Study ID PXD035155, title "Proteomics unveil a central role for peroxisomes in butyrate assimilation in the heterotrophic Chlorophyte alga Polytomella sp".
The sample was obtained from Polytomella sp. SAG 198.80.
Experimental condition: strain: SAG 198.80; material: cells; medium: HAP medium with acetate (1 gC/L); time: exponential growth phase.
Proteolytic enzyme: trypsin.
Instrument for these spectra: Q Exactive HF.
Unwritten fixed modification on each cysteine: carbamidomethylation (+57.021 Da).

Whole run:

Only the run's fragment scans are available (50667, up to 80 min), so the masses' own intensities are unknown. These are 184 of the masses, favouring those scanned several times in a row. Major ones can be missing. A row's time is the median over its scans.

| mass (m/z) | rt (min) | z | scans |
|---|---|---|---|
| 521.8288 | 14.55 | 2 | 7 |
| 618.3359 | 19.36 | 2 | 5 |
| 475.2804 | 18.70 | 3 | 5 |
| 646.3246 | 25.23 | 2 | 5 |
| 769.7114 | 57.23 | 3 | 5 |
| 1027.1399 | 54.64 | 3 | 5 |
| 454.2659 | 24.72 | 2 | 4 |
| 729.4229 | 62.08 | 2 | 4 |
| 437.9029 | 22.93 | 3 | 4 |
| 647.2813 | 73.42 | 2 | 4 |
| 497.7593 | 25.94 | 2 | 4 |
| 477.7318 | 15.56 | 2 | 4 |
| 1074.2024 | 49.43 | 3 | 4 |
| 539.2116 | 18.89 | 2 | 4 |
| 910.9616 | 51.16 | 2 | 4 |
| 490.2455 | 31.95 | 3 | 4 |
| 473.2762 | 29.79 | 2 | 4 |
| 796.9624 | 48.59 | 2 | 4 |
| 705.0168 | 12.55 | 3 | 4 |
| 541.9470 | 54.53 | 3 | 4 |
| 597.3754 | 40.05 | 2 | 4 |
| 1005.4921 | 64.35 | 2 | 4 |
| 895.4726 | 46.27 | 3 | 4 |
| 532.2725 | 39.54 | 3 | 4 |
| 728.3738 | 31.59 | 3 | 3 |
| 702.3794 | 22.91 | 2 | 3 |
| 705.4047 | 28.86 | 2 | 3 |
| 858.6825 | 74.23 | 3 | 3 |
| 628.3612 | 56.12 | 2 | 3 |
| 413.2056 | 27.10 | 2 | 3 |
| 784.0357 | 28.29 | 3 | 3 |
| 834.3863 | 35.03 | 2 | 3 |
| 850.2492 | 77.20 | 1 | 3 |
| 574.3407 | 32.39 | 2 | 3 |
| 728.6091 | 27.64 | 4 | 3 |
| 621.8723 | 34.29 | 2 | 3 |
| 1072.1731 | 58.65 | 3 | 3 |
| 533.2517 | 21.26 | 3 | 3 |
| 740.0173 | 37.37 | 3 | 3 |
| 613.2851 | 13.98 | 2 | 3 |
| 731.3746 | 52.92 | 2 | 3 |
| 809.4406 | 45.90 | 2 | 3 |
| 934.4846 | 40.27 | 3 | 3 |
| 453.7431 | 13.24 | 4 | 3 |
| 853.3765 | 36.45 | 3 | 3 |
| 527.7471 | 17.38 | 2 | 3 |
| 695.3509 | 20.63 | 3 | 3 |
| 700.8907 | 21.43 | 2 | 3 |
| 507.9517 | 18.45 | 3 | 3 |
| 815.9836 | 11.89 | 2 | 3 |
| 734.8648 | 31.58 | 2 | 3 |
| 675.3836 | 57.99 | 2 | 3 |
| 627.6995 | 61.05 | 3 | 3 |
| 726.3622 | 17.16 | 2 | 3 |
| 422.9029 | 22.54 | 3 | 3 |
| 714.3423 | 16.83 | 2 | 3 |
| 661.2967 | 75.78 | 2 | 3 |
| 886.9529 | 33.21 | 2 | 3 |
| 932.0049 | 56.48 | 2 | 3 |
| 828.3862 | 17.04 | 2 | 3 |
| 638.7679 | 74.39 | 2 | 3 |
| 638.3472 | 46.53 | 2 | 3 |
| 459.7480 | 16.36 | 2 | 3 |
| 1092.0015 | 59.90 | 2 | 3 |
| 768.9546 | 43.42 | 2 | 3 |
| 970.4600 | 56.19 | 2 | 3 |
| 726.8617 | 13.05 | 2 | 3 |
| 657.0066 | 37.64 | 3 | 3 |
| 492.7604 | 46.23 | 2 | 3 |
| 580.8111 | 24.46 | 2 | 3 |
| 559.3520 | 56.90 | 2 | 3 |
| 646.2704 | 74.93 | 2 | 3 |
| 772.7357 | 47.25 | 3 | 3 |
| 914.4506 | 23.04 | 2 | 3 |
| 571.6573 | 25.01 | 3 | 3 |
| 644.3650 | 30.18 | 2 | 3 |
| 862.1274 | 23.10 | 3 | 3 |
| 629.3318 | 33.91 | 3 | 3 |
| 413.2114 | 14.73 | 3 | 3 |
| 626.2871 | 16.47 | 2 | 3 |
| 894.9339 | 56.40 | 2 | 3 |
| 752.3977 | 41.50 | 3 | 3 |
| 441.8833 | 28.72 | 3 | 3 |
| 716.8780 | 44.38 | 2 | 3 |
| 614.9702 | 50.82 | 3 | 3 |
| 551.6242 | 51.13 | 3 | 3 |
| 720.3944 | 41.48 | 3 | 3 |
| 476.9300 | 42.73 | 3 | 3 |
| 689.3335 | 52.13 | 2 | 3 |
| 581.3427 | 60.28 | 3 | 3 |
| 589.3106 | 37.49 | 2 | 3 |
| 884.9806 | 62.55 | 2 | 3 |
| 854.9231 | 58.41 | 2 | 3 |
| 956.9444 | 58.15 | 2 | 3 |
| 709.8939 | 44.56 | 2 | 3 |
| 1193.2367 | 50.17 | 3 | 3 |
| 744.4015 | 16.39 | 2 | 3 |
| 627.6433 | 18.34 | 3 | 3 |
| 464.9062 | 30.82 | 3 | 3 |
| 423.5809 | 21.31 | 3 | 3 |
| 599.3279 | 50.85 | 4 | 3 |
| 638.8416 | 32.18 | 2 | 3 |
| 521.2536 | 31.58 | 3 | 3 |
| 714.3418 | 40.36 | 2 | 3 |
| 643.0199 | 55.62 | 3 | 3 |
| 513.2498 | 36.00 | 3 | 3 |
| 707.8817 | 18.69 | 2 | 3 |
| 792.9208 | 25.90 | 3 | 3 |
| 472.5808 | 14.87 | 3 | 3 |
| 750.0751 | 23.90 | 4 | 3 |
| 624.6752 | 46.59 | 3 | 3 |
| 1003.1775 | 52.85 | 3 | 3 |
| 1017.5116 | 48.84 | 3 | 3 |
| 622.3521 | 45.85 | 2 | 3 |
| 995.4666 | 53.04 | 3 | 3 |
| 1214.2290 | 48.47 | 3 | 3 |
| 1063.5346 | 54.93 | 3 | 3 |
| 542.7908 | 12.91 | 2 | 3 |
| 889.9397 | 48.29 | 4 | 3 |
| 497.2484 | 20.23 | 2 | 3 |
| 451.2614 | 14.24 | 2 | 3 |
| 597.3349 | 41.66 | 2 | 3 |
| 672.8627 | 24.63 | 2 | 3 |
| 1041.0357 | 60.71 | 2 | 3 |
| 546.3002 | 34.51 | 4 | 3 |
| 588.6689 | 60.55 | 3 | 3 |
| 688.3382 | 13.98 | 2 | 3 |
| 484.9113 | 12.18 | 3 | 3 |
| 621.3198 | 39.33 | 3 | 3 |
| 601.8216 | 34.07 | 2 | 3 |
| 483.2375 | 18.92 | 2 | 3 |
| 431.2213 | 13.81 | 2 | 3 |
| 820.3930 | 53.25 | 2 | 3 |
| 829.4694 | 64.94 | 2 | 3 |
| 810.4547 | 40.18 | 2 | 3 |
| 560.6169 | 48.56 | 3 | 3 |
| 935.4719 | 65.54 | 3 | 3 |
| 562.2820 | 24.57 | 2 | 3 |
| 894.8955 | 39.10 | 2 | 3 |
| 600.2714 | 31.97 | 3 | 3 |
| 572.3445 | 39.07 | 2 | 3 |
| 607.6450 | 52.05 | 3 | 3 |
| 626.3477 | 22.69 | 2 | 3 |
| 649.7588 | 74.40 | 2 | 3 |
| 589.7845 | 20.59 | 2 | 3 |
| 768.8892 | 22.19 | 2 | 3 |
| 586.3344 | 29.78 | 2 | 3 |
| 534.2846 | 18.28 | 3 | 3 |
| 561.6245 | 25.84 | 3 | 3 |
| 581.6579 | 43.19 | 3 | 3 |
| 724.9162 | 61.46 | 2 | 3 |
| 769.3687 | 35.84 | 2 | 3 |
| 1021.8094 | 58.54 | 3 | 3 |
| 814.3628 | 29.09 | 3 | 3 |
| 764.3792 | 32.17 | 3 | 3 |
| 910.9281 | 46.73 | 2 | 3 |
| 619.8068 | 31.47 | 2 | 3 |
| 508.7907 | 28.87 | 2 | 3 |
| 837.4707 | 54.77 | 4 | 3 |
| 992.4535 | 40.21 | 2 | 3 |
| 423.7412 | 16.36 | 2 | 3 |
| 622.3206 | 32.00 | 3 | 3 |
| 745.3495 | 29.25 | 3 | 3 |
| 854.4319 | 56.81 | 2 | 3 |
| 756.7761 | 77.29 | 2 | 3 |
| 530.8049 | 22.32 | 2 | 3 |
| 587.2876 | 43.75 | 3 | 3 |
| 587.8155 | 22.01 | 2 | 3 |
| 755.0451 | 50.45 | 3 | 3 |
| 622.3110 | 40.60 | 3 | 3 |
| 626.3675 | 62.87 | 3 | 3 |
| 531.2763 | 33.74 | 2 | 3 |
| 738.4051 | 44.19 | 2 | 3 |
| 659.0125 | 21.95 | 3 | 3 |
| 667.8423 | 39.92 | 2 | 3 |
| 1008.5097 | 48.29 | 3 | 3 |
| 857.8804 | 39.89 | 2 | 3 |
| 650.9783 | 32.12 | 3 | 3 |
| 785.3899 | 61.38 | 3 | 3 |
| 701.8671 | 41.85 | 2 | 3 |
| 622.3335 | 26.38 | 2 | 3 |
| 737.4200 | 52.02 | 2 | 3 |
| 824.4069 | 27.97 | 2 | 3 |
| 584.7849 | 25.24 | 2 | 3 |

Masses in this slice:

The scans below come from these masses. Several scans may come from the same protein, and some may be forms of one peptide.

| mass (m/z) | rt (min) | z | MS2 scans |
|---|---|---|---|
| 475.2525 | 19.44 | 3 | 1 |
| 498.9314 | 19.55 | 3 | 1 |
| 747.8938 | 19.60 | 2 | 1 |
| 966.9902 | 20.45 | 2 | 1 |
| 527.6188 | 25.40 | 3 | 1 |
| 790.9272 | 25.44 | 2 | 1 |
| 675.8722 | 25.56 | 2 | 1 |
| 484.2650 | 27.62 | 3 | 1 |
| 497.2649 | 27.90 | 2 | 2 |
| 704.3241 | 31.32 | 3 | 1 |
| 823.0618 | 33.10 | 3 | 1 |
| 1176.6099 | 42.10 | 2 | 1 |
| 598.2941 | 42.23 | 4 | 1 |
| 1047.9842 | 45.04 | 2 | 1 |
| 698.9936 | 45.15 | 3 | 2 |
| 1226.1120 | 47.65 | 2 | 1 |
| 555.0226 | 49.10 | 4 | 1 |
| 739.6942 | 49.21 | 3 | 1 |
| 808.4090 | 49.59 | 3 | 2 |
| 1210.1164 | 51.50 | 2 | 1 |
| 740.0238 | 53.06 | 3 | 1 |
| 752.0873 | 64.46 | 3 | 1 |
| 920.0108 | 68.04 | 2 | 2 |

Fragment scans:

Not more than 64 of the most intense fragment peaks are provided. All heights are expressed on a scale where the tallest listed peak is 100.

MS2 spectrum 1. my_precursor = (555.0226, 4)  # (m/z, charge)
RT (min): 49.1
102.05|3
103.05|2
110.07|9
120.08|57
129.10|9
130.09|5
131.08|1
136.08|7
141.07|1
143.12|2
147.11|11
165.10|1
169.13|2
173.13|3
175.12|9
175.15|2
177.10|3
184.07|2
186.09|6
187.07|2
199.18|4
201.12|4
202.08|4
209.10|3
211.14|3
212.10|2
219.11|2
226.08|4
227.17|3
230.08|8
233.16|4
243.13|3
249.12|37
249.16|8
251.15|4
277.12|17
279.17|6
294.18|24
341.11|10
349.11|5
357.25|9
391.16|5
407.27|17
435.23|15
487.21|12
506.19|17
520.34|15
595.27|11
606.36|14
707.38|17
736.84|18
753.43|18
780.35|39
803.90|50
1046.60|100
Putative peptide: FENDANNGTAHFLEHLLFK
Certainty: probable
Could also be: none
Source protein: mitochondrial processing peptidase (PPAR00522_LOCUS13793, A0A7S0V6E6, Polytomella parva)
Peaks accounted for: 147.11 is y1; 294.18 is y2; 407.27 is y3; 520.34 is y4; 1046.60 is y8; 277.12 is b2; 391.16 is b3; 506.19 is b4; 129.10 is y1-H2O; 130.09 is y1-NH3; 249.12 is a2; 187.07 is DA internal; 199.18 is LL-CO internal; 202.08 is ND-CO internal; 209.10 is AH internal; 227.17 is LL internal; 230.08 is ND internal; 243.13 is LE internal; 251.15 is HL internal; 102.05 is imm(E); 110.07 is imm(H); 120.08 is imm(F)

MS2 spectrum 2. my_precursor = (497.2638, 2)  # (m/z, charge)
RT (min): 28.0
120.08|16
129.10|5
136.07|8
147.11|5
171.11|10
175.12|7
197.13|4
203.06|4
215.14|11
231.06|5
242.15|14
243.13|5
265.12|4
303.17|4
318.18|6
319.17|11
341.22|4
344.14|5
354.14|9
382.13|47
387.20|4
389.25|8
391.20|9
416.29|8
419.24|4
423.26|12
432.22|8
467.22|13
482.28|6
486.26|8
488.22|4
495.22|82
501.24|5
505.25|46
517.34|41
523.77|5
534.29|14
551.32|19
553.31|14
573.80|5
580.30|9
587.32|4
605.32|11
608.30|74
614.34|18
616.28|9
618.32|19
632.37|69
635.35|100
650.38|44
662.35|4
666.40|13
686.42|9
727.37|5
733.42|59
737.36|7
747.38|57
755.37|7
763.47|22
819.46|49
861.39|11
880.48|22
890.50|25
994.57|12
Putative peptide: DDLVQYIK
Certainty: probable
Could also be: none
Source protein: mitochondrial processing peptidase (PPAR00522_LOCUS13793, A0A7S0V6E6, Polytomella parva)
Peaks accounted for: 147.11 is y1; 423.26 is y3; 551.32 is y4; 650.38 is y5; 763.47 is y6; 231.06 is b2; 344.14 is b3; 129.10 is y1-H2O; 534.29 is y4-NH3; 203.06 is a2; 136.07 is imm(Y)

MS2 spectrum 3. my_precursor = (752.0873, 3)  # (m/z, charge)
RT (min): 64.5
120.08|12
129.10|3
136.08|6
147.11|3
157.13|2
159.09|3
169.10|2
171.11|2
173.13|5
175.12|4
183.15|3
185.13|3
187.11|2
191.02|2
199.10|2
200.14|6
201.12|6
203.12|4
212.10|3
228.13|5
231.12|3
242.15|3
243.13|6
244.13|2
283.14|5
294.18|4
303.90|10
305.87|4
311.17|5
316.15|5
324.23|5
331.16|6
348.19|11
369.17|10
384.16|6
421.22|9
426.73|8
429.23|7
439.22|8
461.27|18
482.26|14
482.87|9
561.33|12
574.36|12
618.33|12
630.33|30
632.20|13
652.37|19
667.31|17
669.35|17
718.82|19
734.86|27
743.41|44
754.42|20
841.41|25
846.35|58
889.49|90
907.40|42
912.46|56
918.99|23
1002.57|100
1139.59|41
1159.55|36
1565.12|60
Putative peptide: VMGKDVPNAINILSDILLNSK
Certainty: secure
Could also be: none
Source protein: mitochondrial processing peptidase (PPAR00522_LOCUS13793, A0A7S0V6E6, Polytomella parva)
Peaks accounted for: 147.11 is y1; 348.19 is y3; 461.27 is y4; 574.36 is y5; 889.49 is y8; 1002.57 is y9; 231.12 is b2; 630.33 is b6; 841.41 is b8; 421.22 is b8^2; 912.46 is b9; 1139.59 is b11; 129.10 is y1-H2O; 331.16 is y3-NH3; 618.33 is b12-NH3^2; 203.12 is a2; 157.13 is AI-CO internal; 173.13 is LS-CO internal; 185.13 is AI internal; 200.14 is IN-CO internal; 201.12 is LS internal; 212.10 is PN internal; 228.13 is IN internal; 244.13 is KD internal; 283.14 is PNA internal; 316.15 is LSD internal; 429.23 is ILSD internal

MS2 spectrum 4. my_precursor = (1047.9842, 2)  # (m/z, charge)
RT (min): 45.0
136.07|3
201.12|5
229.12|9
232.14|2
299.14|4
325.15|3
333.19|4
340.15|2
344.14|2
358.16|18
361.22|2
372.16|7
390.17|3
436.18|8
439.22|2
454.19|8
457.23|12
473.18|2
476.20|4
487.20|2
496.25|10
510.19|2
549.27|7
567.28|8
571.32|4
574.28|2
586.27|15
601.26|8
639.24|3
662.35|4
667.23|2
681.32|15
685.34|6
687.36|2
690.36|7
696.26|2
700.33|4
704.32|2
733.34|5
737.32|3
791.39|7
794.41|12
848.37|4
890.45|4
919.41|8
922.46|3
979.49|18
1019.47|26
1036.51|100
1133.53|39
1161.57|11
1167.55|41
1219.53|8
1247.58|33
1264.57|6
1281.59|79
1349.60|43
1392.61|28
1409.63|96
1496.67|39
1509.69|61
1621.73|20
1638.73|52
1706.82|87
Putative peptide: DLEVEVENMGGQLNAYTGR
Certainty: secure
Could also be: none
Source protein: mitochondrial processing peptidase (PPAR00522_LOCUS13793, A0A7S0V6E6, Polytomella parva)
Peaks accounted for: 232.14 is y2; 333.19 is y3; 496.25 is y4; 567.28 is y5; 681.32 is y6; 794.41 is y7; 922.46 is y8; 979.49 is y9; 1036.51 is y10; 1167.55 is y11; 1281.59 is y12; 1509.69 is y14; 1638.73 is y15; 229.12 is b2; 358.16 is b3; 457.23 is b4; 586.27 is b5; 685.34 is b6; 1264.57 is y12-NH3; 1392.61 is y13-H2O; 1621.73 is y15-NH3; 340.15 is b3-H2O; 439.22 is b4-H2O; 201.12 is a2; 136.07 is imm(Y)

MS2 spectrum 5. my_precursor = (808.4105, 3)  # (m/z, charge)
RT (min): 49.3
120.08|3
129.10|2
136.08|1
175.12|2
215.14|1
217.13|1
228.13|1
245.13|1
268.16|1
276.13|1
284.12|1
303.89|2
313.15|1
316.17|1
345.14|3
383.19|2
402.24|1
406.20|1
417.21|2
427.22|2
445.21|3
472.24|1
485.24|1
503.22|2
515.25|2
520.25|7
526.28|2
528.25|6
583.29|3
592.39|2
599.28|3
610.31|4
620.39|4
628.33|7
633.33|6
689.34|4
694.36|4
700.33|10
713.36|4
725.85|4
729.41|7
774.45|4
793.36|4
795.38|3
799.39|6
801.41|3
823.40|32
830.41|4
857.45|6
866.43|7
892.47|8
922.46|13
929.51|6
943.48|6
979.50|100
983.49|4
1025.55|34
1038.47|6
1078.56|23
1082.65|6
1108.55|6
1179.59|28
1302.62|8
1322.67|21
Putative peptide: VATENIPFAETATVGVW[Trp->Kynurenin]INSGSR
Certainty: probable
Could also be: none
Source protein: mitochondrial processing peptidase (PPAR00522_LOCUS13793, A0A7S0V6E6, Polytomella parva)
Peaks accounted for: 175.12 is y1; 406.20 is y4; 520.25 is y5; 633.33 is y6; 823.40 is y7; 922.46 is y8; 979.50 is y9; 1078.56 is y10; 1179.59 is y11; 515.25 is b5; 628.33 is b6; 943.48 is b9; 245.13 is y2-NH3; 503.22 is y5-NH3; 383.19 is b4-H2O; 610.31 is b6-H2O; 228.13 is NI internal; 316.17 is PFA internal; 345.14 is TEN internal; 445.21 is PFAE internal; 120.08 is imm(F)

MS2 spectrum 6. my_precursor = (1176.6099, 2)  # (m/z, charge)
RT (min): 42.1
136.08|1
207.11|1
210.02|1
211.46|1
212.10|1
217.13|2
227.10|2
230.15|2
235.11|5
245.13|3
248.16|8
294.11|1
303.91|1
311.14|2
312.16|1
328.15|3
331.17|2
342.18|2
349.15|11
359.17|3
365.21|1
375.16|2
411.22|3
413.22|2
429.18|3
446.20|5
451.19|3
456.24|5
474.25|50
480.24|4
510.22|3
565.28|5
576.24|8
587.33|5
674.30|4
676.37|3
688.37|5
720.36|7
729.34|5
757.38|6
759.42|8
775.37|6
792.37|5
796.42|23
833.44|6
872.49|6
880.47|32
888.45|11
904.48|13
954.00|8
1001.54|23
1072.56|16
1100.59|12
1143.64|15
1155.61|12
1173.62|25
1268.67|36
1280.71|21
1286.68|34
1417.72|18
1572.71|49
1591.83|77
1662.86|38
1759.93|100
Putative peptide: YANPFPAPVDHSALLATLPETK
Certainty: secure
Could also be: none
Source protein: mitochondrial processing peptidase (PPAR00522_LOCUS13793, A0A7S0V6E6, Polytomella parva)
Peaks accounted for: 248.16 is y2; 474.25 is y4; 587.33 is y5; 688.37 is y6; 759.42 is y7; 872.49 is y8; 1143.64 is y11; 1280.71 is y12; 1591.83 is y15; 796.42 is y15^2; 1662.86 is y16; 1759.93 is y17; 880.47 is y17^2; 954.00 is y18^2; 235.11 is b2; 349.15 is b3; 446.20 is b4; 230.15 is y2-H2O; 456.24 is y4-H2O; 429.18 is b4-NH3; 576.24 is b5-NH3; 207.11 is a2; 212.10 is NP internal; 217.13 is PF-CO internal; 227.10 is PE internal; 245.13 is PF internal; 328.15 is PET internal; 342.18 is PFP internal; 359.17 is NPF internal; 365.21 is PAPV internal; 480.24 is PAPVD internal; 136.08 is imm(Y)

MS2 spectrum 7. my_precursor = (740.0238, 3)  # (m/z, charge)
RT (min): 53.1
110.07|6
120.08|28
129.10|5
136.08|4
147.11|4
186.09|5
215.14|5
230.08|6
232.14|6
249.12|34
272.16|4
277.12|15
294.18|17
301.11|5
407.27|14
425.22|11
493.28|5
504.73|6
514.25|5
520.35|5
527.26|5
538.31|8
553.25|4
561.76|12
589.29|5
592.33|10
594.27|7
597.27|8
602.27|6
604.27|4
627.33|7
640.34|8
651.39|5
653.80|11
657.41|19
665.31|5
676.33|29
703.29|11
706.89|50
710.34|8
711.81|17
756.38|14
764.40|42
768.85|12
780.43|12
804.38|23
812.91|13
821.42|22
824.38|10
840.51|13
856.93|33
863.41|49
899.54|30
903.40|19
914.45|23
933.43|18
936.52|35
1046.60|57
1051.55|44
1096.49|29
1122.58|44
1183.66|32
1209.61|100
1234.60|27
Against scan 1, the neutral mass is about 0.99 Da heavier. The peaks in common include that scan's b2, y1, y2, y3, y4 and y8.
Putative peptide: FENDANN[Deamidated]GTAHFLEHLLFK
Certainty: secure
Could also be: none
Source protein: mitochondrial processing peptidase (PPAR00522_LOCUS13793, A0A7S0V6E6, Polytomella parva)
Peaks accounted for: 147.11 is y1; 294.18 is y2; 407.27 is y3; 520.35 is y4; 657.41 is y5; 899.54 is y7; 1046.60 is y8; 1183.66 is y9; 592.33 is y9^2; 706.89 is y12^2; 764.40 is y13^2; 821.42 is y14^2; 914.45 is y16^2; 277.12 is b2; 129.10 is y1-H2O; 812.91 is y14-NH3^2; 249.12 is a2; 230.08 is ND internal; 301.11 is NDA internal; 493.28 is LEHL internal; 527.26 is HFLE internal; 110.07 is imm(H); 120.08 is imm(F)

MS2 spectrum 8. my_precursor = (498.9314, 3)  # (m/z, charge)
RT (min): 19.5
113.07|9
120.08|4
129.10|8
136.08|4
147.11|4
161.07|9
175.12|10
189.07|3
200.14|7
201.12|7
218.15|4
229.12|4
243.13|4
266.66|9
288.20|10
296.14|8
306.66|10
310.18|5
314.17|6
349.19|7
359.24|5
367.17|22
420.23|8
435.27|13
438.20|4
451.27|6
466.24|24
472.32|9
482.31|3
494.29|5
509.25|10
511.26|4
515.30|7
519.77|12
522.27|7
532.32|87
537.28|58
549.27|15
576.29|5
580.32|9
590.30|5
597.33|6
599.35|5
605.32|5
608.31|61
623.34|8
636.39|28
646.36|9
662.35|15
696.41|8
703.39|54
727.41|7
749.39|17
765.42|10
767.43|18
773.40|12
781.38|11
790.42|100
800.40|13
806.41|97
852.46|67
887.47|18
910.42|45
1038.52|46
Putative peptide: ASHAVAAPSGNPFLR
Certainty: secure
Could also be: none
Source protein: mitochondrial processing peptidase (PPAR00522_LOCUS13793, A0A7S0V6E6, Polytomella parva)
Peaks accounted for: 175.12 is y1; 288.20 is y2; 435.27 is y3; 532.32 is y4; 266.66 is y4^2; 646.36 is y5; 703.39 is y6; 790.42 is y7; 887.47 is y8; 296.14 is b3; 367.17 is b4; 466.24 is b5; 537.28 is b6; 608.31 is b7; 515.30 is y4-NH3; 773.40 is y7-NH3; 590.30 is b7-H2O; 580.32 is a7; 120.08 is imm(F)

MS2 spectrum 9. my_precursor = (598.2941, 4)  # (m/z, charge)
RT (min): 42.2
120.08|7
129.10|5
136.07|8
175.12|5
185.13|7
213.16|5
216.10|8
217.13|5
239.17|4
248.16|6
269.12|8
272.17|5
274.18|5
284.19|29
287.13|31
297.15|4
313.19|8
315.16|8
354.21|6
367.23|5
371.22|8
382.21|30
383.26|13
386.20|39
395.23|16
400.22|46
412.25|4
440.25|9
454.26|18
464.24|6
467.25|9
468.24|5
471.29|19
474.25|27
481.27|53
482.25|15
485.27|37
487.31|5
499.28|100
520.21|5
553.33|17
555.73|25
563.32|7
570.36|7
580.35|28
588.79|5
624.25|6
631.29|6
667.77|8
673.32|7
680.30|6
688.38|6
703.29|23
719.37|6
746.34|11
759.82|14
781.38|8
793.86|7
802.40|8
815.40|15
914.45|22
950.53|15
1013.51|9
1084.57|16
Putative peptide: YANPFPAPVDHSALLATLPETK and a calcium ion in place of two protons (+37.947 Da), position not fixed by the fragments
Certainty: uncertain
Could also be: none
Source protein: mitochondrial processing peptidase (PPAR00522_LOCUS13793, A0A7S0V6E6, Polytomella parva), if the peptide is right
Peaks accounted for: 248.16 is y2; 474.25 is y4; 688.38 is y6; 815.40 is y15^2; 624.25 is b11^2; 667.77 is b12^2; 703.29 is b13^2; 759.82 is b14^2; 129.10 is y1-H2O; 563.32 is y11-H2O^2; 120.08 is imm(F); 136.07 is imm(Y)

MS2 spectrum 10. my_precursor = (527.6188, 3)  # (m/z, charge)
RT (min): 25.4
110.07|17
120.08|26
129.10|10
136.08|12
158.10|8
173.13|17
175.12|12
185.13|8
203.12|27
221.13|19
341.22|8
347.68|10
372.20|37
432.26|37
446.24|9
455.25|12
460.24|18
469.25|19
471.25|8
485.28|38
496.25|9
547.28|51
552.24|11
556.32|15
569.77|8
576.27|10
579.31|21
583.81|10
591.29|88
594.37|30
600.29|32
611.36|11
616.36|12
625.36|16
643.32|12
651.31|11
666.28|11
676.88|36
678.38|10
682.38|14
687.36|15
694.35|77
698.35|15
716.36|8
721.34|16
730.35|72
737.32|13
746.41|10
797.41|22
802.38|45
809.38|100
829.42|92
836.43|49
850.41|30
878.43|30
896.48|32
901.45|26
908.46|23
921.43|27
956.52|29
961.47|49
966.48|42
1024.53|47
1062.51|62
Putative peptide: MVLAAAGAVDHDALVK
Certainty: probable
Could also be: none
Source protein: mitochondrial processing peptidase (PPAR00522_LOCUS13793, A0A7S0V6E6, Polytomella parva)
Peaks accounted for: 682.38 is y6; 797.41 is y7; 896.48 is y8; 1024.53 is y10; 583.81 is y12^2; 576.27 is b12^2; 129.10 is y1-H2O; 203.12 is a2; 110.07 is imm(H)

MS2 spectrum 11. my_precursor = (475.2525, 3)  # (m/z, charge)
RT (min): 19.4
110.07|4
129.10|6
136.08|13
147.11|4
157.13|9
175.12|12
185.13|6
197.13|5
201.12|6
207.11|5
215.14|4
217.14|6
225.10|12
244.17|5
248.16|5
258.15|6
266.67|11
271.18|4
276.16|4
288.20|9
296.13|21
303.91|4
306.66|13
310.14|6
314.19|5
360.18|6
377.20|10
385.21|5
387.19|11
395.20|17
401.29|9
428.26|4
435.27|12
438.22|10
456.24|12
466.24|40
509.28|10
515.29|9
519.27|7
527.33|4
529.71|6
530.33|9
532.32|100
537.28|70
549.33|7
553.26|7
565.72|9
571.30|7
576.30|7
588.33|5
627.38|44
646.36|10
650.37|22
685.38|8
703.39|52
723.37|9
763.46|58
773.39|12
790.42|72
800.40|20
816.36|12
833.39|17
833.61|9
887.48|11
Compared with scan 8, this peptide measures about 71.04 Da lighter. Recurring here: that scan's y2, y3, y4, y4^2, y5, y6, y7 and y8. Moved by the same mass: scan 8's b3 to 225.10 (b2 here), b4 to 296.13 (b3 here), b5 to 395.20 (b4 here), b6 to 466.24 (b5 here), b7 to 537.28 (b6 here).
Putative peptide: SHAVAAPSGNPFLR
Certainty: secure
Could also be: none
Source protein: mitochondrial processing peptidase (PPAR00522_LOCUS13793, A0A7S0V6E6, Polytomella parva)
Peaks accounted for: 175.12 is y1; 288.20 is y2; 435.27 is y3; 532.32 is y4; 266.67 is y4^2; 646.36 is y5; 703.39 is y6; 790.42 is y7; 887.48 is y8; 225.10 is b2; 296.13 is b3; 395.20 is b4; 466.24 is b5; 537.28 is b6; 271.18 is y2-NH3; 515.29 is y4-NH3; 773.39 is y7-NH3; 519.27 is b6-H2O; 509.28 is a6; 110.07 is imm(H)

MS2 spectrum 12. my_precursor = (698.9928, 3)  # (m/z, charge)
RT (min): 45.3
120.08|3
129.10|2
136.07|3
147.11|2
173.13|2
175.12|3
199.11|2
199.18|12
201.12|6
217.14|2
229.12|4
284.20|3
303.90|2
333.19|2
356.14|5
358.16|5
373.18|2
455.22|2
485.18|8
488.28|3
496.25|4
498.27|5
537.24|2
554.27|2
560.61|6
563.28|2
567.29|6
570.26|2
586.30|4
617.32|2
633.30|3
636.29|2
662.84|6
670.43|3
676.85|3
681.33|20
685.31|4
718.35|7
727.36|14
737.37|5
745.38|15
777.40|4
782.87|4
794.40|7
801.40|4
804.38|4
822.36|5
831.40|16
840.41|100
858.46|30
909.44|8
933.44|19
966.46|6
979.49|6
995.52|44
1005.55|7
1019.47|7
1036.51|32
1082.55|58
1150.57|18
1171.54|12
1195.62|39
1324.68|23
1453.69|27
Same neutral mass as scan 4, in a different charge state and at about the same time. Shared peaks include that scan's b3, y3, y4, y5, y6, y7, y9 and y10.
Putative peptide: DLEVEVENMGGQLNAYTGR
Certainty: secure
Could also be: none
Source protein: mitochondrial processing peptidase (PPAR00522_LOCUS13793, A0A7S0V6E6, Polytomella parva)
Peaks accounted for: 175.12 is y1; 333.19 is y3; 496.25 is y4; 567.29 is y5; 681.33 is y6; 794.40 is y7; 979.49 is y9; 1036.51 is y10; 229.12 is b2; 358.16 is b3; 1019.47 is y10-NH3; 201.12 is a2; 136.07 is imm(Y)

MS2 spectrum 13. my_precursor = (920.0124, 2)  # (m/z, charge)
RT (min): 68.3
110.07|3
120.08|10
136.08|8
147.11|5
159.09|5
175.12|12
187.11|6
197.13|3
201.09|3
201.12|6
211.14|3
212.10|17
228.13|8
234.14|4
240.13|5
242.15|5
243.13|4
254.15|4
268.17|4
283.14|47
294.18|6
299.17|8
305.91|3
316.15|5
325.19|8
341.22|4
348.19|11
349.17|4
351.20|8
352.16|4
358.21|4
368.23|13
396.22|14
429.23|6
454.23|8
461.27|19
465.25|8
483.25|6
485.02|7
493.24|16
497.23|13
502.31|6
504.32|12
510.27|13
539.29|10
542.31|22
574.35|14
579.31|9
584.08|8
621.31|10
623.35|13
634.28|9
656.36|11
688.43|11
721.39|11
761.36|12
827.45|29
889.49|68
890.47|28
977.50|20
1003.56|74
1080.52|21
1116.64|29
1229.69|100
Compared with scan 3, the neutral mass is about 415.23 Da lighter. The peaks in common include scan 3's y1, y3, y4, y5 and y8. Moved by the same mass: scan 3's b9 to 497.23 (b5 here).
Putative peptide: DVPNAINILSDILLNSK
Certainty: secure
Could also be: none
Source protein: mitochondrial processing peptidase (PPAR00522_LOCUS13793, A0A7S0V6E6, Polytomella parva)
Peaks accounted for: 147.11 is y1; 234.14 is y2; 348.19 is y3; 461.27 is y4; 574.35 is y5; 889.49 is y8; 1229.69 is y11; 497.23 is b5; 187.11 is a2; 283.14 is PNA internal; 299.17 is NAI internal; 341.22 is INI internal; 396.22 is PNAI internal; 429.23 is ILSD internal; 623.35 is PNAINI internal

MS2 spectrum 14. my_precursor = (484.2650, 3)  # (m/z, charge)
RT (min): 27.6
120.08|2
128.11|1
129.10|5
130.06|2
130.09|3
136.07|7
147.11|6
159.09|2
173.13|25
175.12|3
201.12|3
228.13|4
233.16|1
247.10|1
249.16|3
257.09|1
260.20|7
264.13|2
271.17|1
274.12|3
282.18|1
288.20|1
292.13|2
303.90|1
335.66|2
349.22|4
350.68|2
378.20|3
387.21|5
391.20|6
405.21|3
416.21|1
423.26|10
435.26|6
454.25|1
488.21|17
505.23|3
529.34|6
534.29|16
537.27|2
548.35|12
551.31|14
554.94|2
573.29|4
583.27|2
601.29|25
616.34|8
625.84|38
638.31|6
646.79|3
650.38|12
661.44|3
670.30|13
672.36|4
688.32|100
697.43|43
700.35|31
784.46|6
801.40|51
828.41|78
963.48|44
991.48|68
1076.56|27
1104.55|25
Relative to scan 2, this peptide measures about 457.26 Da heavier. Recurring here: scan 2's y1, y3, y4 and y5. Moved by the same mass: that scan's b2 to 688.32 (b6 here), b3 to 801.40 (b7 here).
Putative peptide: SITRDDLVQYIK
Certainty: secure
Could also be: none
Source protein: mitochondrial processing peptidase (PPAR00522_LOCUS13793, A0A7S0V6E6, Polytomella parva)
Peaks accounted for: 147.11 is y1; 260.20 is y2; 423.26 is y3; 551.31 is y4; 650.38 is y5; 625.84 is y10^2; 201.12 is b2; 573.29 is b5; 688.32 is b6; 801.40 is b7; 129.10 is y1-H2O; 130.09 is y1-NH3; 534.29 is y4-NH3; 670.30 is b6-H2O; 335.66 is b6-H2O^2; 173.13 is a2; 391.20 is VQY internal; 405.21 is QYI internal; 488.21 is TRDD internal; 136.07 is imm(Y)

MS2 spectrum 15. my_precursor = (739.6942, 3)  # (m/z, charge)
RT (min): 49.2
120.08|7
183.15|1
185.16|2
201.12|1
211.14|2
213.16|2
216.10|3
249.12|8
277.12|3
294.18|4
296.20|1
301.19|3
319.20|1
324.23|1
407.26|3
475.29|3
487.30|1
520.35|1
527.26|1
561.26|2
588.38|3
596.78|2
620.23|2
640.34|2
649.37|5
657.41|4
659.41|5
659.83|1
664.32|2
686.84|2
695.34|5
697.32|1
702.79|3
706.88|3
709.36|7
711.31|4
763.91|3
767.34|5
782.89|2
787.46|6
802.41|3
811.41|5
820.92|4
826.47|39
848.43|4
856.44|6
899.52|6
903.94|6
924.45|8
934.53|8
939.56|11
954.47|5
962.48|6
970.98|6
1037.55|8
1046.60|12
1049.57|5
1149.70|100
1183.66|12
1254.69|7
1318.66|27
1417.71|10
Same neutral mass as scan 1, in a different charge state and at about the same time. Recurring here: scan 1's b2, y2, y3, y4 and y8.
Putative peptide: FENDANNGTAHFLEHLLFK
Certainty: secure
Could also be: none
Source protein: mitochondrial processing peptidase (PPAR00522_LOCUS13793, A0A7S0V6E6, Polytomella parva)
Peaks accounted for: 294.18 is y2; 407.26 is y3; 520.35 is y4; 657.41 is y5; 899.52 is y7; 1046.60 is y8; 1183.66 is y9; 1254.69 is y10; 706.88 is y12^2; 763.91 is y13^2; 820.92 is y14^2; 856.44 is y15^2; 970.98 is y17^2; 277.12 is b2; 962.48 is y17-NH3^2; 249.12 is a2; 527.26 is HFLE internal; 120.08 is imm(F)

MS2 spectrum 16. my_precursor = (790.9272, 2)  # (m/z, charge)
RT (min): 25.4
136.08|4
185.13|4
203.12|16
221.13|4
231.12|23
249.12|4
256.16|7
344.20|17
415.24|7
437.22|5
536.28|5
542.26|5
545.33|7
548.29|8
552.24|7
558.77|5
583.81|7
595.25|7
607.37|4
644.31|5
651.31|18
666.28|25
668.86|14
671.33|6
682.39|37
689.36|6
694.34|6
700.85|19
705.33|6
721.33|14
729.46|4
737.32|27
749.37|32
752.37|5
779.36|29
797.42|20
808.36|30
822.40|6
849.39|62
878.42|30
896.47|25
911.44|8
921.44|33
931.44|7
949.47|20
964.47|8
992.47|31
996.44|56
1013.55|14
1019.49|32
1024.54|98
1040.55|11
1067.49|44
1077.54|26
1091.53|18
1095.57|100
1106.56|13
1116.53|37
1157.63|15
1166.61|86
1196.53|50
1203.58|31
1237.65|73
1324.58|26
Same neutral mass as scan 10, in a different charge state and at about the same time. Shared peaks include that scan's y6, y7, y8, y10 and y12^2.
Putative peptide: MVLAAAGAVDHDALVK
Certainty: secure
Could also be: none
Source protein: mitochondrial processing peptidase (PPAR00522_LOCUS13793, A0A7S0V6E6, Polytomella parva)
Peaks accounted for: 545.33 is y5; 682.39 is y6; 797.42 is y7; 896.47 is y8; 1024.54 is y10; 1095.57 is y11; 548.29 is y11^2; 1166.61 is y12; 583.81 is y12^2; 1237.65 is y13; 231.12 is b2; 344.20 is b3; 415.24 is b4; 203.12 is a2; 256.16 is LAA internal; 437.22 is HDAL internal

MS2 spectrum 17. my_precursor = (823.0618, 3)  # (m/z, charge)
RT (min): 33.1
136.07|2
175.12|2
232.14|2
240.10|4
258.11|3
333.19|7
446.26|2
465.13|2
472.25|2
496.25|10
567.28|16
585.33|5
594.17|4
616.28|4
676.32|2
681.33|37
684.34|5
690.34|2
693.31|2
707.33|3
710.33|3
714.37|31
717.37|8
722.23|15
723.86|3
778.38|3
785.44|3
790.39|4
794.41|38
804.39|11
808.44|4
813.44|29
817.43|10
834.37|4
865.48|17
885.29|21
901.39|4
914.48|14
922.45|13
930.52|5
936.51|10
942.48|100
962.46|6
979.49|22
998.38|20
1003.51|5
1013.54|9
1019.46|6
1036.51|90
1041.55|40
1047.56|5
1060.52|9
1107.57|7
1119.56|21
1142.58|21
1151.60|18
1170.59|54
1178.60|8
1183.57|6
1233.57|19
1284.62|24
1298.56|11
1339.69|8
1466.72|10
Against scan 12, this peptide measures about 372.21 Da heavier. Shared peaks include that scan's y1, y3, y4, y5, y6, y7, y9 and y10.
Putative peptide: TVRDLEVEVENM[Oxidation]GGQLNAYTGR
Certainty: secure
Could also be: none
Source protein: mitochondrial processing peptidase (PPAR00522_LOCUS13793, A0A7S0V6E6, Polytomella parva)
Peaks accounted for: 175.12 is y1; 232.14 is y2; 333.19 is y3; 496.25 is y4; 567.28 is y5; 681.33 is y6; 794.41 is y7; 979.49 is y9; 1036.51 is y10; 585.33 is b5; 714.37 is b6; 813.44 is b7; 942.48 is b8; 1041.55 is b9; 1170.59 is b10; 962.46 is y9-NH3; 707.33 is b12-H2O^2; 785.44 is a7; 914.48 is a8; 136.07 is imm(Y)

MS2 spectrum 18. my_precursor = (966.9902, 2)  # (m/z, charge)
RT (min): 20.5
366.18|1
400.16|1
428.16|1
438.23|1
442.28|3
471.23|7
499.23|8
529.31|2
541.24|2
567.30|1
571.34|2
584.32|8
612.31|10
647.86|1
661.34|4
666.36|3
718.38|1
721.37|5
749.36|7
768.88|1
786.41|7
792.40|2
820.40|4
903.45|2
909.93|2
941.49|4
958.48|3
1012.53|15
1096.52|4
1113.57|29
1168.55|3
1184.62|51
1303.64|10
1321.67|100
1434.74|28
Putative peptide: VFDHLHATAFQHSPLGR
Certainty: secure
Could also be: none
Source protein: mitochondrial processing peptidase (PPAR00522_LOCUS13793, A0A7S0V6E6, Polytomella parva)
Peaks accounted for: 442.28 is y4; 529.31 is y5; 666.36 is y6; 941.49 is y8; 1012.53 is y9; 1113.57 is y10; 1184.62 is y11; 1321.67 is y12; 661.34 is y12^2; 1434.74 is y13; 786.41 is y14^2; 499.23 is b4; 612.31 is b5; 749.36 is b6; 820.40 is b7; 1303.64 is y12-H2O; 903.45 is b8-H2O; 471.23 is a4; 584.32 is a5; 721.37 is a6; 958.48 is p-NH3^2; 366.18 is DHL internal; 400.16 is FDH internal

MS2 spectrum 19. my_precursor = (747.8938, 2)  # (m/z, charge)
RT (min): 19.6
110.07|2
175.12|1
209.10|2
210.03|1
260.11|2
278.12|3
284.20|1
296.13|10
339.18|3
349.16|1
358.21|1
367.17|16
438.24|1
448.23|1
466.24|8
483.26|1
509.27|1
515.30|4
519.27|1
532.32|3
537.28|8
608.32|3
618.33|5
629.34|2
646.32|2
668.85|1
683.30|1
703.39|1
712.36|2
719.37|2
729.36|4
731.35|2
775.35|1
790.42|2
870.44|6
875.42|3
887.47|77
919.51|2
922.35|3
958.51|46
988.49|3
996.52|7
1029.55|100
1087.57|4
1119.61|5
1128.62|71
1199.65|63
The same neutral mass as scan 8, at another charge and at about the same time. Recurring here: scan 8's b4, b5, b6, y1, y4, y6, y7 and y8.
Putative peptide: ASHAVAAPSGNPFLR
Certainty: secure
Could also be: none
Source protein: mitochondrial processing peptidase (PPAR00522_LOCUS13793, A0A7S0V6E6, Polytomella parva)
Peaks accounted for: 175.12 is y1; 532.32 is y4; 703.39 is y6; 790.42 is y7; 887.47 is y8; 958.51 is y9; 1029.55 is y10; 1128.62 is y11; 1199.65 is y12; 668.85 is y13^2; 296.13 is b3; 367.17 is b4; 466.24 is b5; 537.28 is b6; 515.30 is y4-NH3; 629.34 is y5-NH3; 870.44 is y8-NH3; 278.12 is b3-H2O; 349.16 is b4-H2O; 448.23 is b5-H2O; 519.27 is b6-H2O; 339.18 is a4; 438.24 is a5; 209.10 is HA internal; 358.21 is PFL internal; 110.07 is imm(H)

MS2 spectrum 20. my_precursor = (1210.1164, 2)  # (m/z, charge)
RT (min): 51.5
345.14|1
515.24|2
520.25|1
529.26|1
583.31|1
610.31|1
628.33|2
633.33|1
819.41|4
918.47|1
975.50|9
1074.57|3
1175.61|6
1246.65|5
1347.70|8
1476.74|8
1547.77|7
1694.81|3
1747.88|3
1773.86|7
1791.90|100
Against scan 5, this peptide measures about 3.99 Da lighter. The peaks in common include that scan's b5, b6, y5 and y6. Shifted by that mass: that scan's y7 to 819.41, y8 to 918.47, y9 to 975.50, y10 to 1074.57, y11 to 1175.61.
Putative peptide: VATENIPFAETATVGVWINSGSR
Certainty: secure
Could also be: none
Source protein: mitochondrial processing peptidase (PPAR00522_LOCUS13793, A0A7S0V6E6, Polytomella parva)
Peaks accounted for: 520.25 is y5; 633.33 is y6; 819.41 is y7; 918.47 is y8; 975.50 is y9; 1074.57 is y10; 1175.61 is y11; 1246.65 is y12; 1347.70 is y13; 1476.74 is y14; 1547.77 is y15; 1791.90 is y17; 515.24 is b5; 628.33 is b6; 610.31 is b6-H2O; 345.14 is TEN internal

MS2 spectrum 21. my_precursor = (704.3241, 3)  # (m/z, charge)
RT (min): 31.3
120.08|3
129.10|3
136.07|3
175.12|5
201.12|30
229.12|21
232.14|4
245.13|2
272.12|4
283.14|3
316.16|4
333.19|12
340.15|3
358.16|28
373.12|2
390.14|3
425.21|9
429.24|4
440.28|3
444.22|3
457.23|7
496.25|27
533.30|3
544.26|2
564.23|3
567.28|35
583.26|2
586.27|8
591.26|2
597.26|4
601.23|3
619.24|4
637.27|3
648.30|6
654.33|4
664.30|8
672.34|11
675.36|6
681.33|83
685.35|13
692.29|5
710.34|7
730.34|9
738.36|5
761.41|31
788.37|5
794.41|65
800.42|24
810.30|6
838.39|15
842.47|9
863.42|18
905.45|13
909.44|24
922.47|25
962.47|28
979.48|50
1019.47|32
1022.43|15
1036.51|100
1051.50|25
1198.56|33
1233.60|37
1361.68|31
Compared with scan 12, the neutral mass is about 15.99 Da heavier. Shared peaks include that scan's b3, y1, y3, y4, y5, y6, y7 and y10.
Putative peptide: DLEVEVENM[Oxidation]GGQLNAYTGR
Certainty: secure
Could also be: none
Source protein: mitochondrial processing peptidase (PPAR00522_LOCUS13793, A0A7S0V6E6, Polytomella parva)
Peaks accounted for: 175.12 is y1; 232.14 is y2; 333.19 is y3; 496.25 is y4; 567.28 is y5; 681.33 is y6; 794.41 is y7; 922.47 is y8; 1036.51 is y10; 229.12 is b2; 358.16 is b3; 457.23 is b4; 586.27 is b5; 316.16 is y3-NH3; 664.30 is y6-NH3; 905.45 is y8-NH3; 340.15 is b3-H2O; 201.12 is a2; 390.14 is M[Oxidation]GGQ internal; 136.07 is imm(Y)

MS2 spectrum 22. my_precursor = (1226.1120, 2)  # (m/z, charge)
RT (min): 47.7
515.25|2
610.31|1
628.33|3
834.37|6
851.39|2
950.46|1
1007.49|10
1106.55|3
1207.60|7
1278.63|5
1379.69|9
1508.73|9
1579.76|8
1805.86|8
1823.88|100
Against scan 20, the neutral mass is about 31.99 Da heavier. The peaks in common include that scan's b5 and b6. Shifted by that mass: that scan's y7 to 851.39, y8 to 950.46, y9 to 1007.49, y10 to 1106.55, y11 to 1207.60.
Putative peptide: VATENIPFAETATVGVW[Dioxidation]INSGSR
Certainty: favoured
Could also be: none
Source protein: mitochondrial processing peptidase (PPAR00522_LOCUS13793, A0A7S0V6E6, Polytomella parva), if the peptide is right
Peaks accounted for: 851.39 is y7; 950.46 is y8; 1007.49 is y9; 1106.55 is y10; 1207.60 is y11; 1278.63 is y12; 1379.69 is y13; 1508.73 is y14; 1579.76 is y15; 1823.88 is y17; 515.25 is b5; 628.33 is b6; 834.37 is y7-NH3; 1805.86 is y17-H2O; 610.31 is b6-H2O

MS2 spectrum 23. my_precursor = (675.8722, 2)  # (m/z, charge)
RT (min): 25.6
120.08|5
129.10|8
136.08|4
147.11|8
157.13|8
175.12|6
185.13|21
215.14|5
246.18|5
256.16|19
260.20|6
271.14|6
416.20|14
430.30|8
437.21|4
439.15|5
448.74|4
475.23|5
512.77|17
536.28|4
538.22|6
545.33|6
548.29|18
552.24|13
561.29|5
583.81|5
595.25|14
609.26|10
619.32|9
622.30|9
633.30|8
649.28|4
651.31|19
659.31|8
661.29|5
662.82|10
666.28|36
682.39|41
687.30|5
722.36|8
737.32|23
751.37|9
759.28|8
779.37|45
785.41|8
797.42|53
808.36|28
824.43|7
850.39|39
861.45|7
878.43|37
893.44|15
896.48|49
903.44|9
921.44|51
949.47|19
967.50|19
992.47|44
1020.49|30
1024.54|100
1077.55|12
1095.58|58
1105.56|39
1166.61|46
Compared with scan 10, the neutral mass is about 230.10 Da lighter. Recurring here: that scan's y6, y7, y8, y10 and y12^2.
Putative peptide: LAAAGAVDHDALVK
Certainty: secure
Could also be: none
Source protein: mitochondrial processing peptidase (PPAR00522_LOCUS13793, A0A7S0V6E6, Polytomella parva)
Peaks accounted for: 147.11 is y1; 246.18 is y2; 430.30 is y4; 545.33 is y5; 682.39 is y6; 797.42 is y7; 896.48 is y8; 448.74 is y8^2; 967.50 is y9; 1024.54 is y10; 512.77 is y10^2; 1095.58 is y11; 548.29 is y11^2; 1166.61 is y12; 583.81 is y12^2; 619.32 is y13^2; 185.13 is b2; 256.16 is b3; 921.44 is b10; 992.47 is b11; 1105.56 is b12; 129.10 is y1-H2O; 1077.55 is y11-H2O; 903.44 is b10-H2O; 157.13 is a2; 271.14 is AAAG internal; 437.21 is HDAL internal; 439.15 is DHDA internal

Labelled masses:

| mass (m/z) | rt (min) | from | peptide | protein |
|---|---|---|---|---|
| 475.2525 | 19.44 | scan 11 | SHAVAAPSGNPFLR | mitochondrial processing peptidase (A0A7S0V6E6) |
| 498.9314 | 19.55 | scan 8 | ASHAVAAPSGNPFLR | mitochondrial processing peptidase (A0A7S0V6E6) |
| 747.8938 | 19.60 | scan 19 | ASHAVAAPSGNPFLR | mitochondrial processing peptidase (A0A7S0V6E6) |
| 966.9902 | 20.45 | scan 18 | VFDHLHATAFQHSPLGR | mitochondrial processing peptidase (A0A7S0V6E6) |
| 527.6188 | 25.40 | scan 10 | MVLAAAGAVDHDALVK | mitochondrial processing peptidase (A0A7S0V6E6) |
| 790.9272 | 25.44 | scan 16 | MVLAAAGAVDHDALVK | mitochondrial processing peptidase (A0A7S0V6E6) |
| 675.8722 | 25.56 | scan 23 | LAAAGAVDHDALVK | mitochondrial processing peptidase (A0A7S0V6E6) |
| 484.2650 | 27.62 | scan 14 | SITRDDLVQYIK | mitochondrial processing peptidase (A0A7S0V6E6) |
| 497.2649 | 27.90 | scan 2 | DDLVQYIK | mitochondrial processing peptidase (A0A7S0V6E6) |
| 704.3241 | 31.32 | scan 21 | DLEVEVENM[Oxidation]GGQLNAYTGR | mitochondrial processing peptidase (A0A7S0V6E6) |
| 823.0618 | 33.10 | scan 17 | TVRDLEVEVENM[Oxidation]GGQLNAYTGR | mitochondrial processing peptidase (A0A7S0V6E6) |
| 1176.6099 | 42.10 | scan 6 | YANPFPAPVDHSALLATLPETK | mitochondrial processing peptidase (A0A7S0V6E6) |
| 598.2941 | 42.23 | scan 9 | YANPFPAPVDHSALLATLPETK + a calcium ion in place of two protons (+37.947 Da) (site open) (only a guess) | mitochondrial processing peptidase (A0A7S0V6E6), if the peptide is right |
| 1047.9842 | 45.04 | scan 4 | DLEVEVENMGGQLNAYTGR | mitochondrial processing peptidase (A0A7S0V6E6) |
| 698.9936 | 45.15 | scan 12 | DLEVEVENMGGQLNAYTGR | mitochondrial processing peptidase (A0A7S0V6E6) |
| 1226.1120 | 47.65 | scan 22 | VATENIPFAETATVGVW[Dioxidation]INSGSR (uncertain) | mitochondrial processing peptidase (A0A7S0V6E6), if the peptide is right |
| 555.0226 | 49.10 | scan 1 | FENDANNGTAHFLEHLLFK | mitochondrial processing peptidase (A0A7S0V6E6) |
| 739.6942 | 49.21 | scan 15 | FENDANNGTAHFLEHLLFK | mitochondrial processing peptidase (A0A7S0V6E6) |
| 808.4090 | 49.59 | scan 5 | VATENIPFAETATVGVW[Trp->Kynurenin]INSGSR | mitochondrial processing peptidase (A0A7S0V6E6) |
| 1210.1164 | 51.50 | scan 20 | VATENIPFAETATVGVWINSGSR | mitochondrial processing peptidase (A0A7S0V6E6) |
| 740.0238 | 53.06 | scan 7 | FENDANN[Deamidated]GTAHFLEHLLFK | mitochondrial processing peptidase (A0A7S0V6E6) |
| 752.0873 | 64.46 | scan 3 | VMGKDVPNAINILSDILLNSK | mitochondrial processing peptidase (A0A7S0V6E6) |
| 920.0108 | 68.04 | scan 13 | DVPNAINILSDILLNSK | mitochondrial processing peptidase (A0A7S0V6E6) |

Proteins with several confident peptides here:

- Scans 1, 2, 3, 4, 5, 6, 7, 8, 10, 11, 12, 13, 14, 15, 16, 17, 18, 19, 20, 21 and 23: 14 peptides of mitochondrial processing peptidase (PPAR00522_LOCUS13793, A0A7S0V6E6, Polytomella parva). These scans cover residues 23-59, 69-110, 116-137, 146-166, 194-210, 221-232 and 240-255 of its 494 residues. Scans 9 and 22 may belong here too.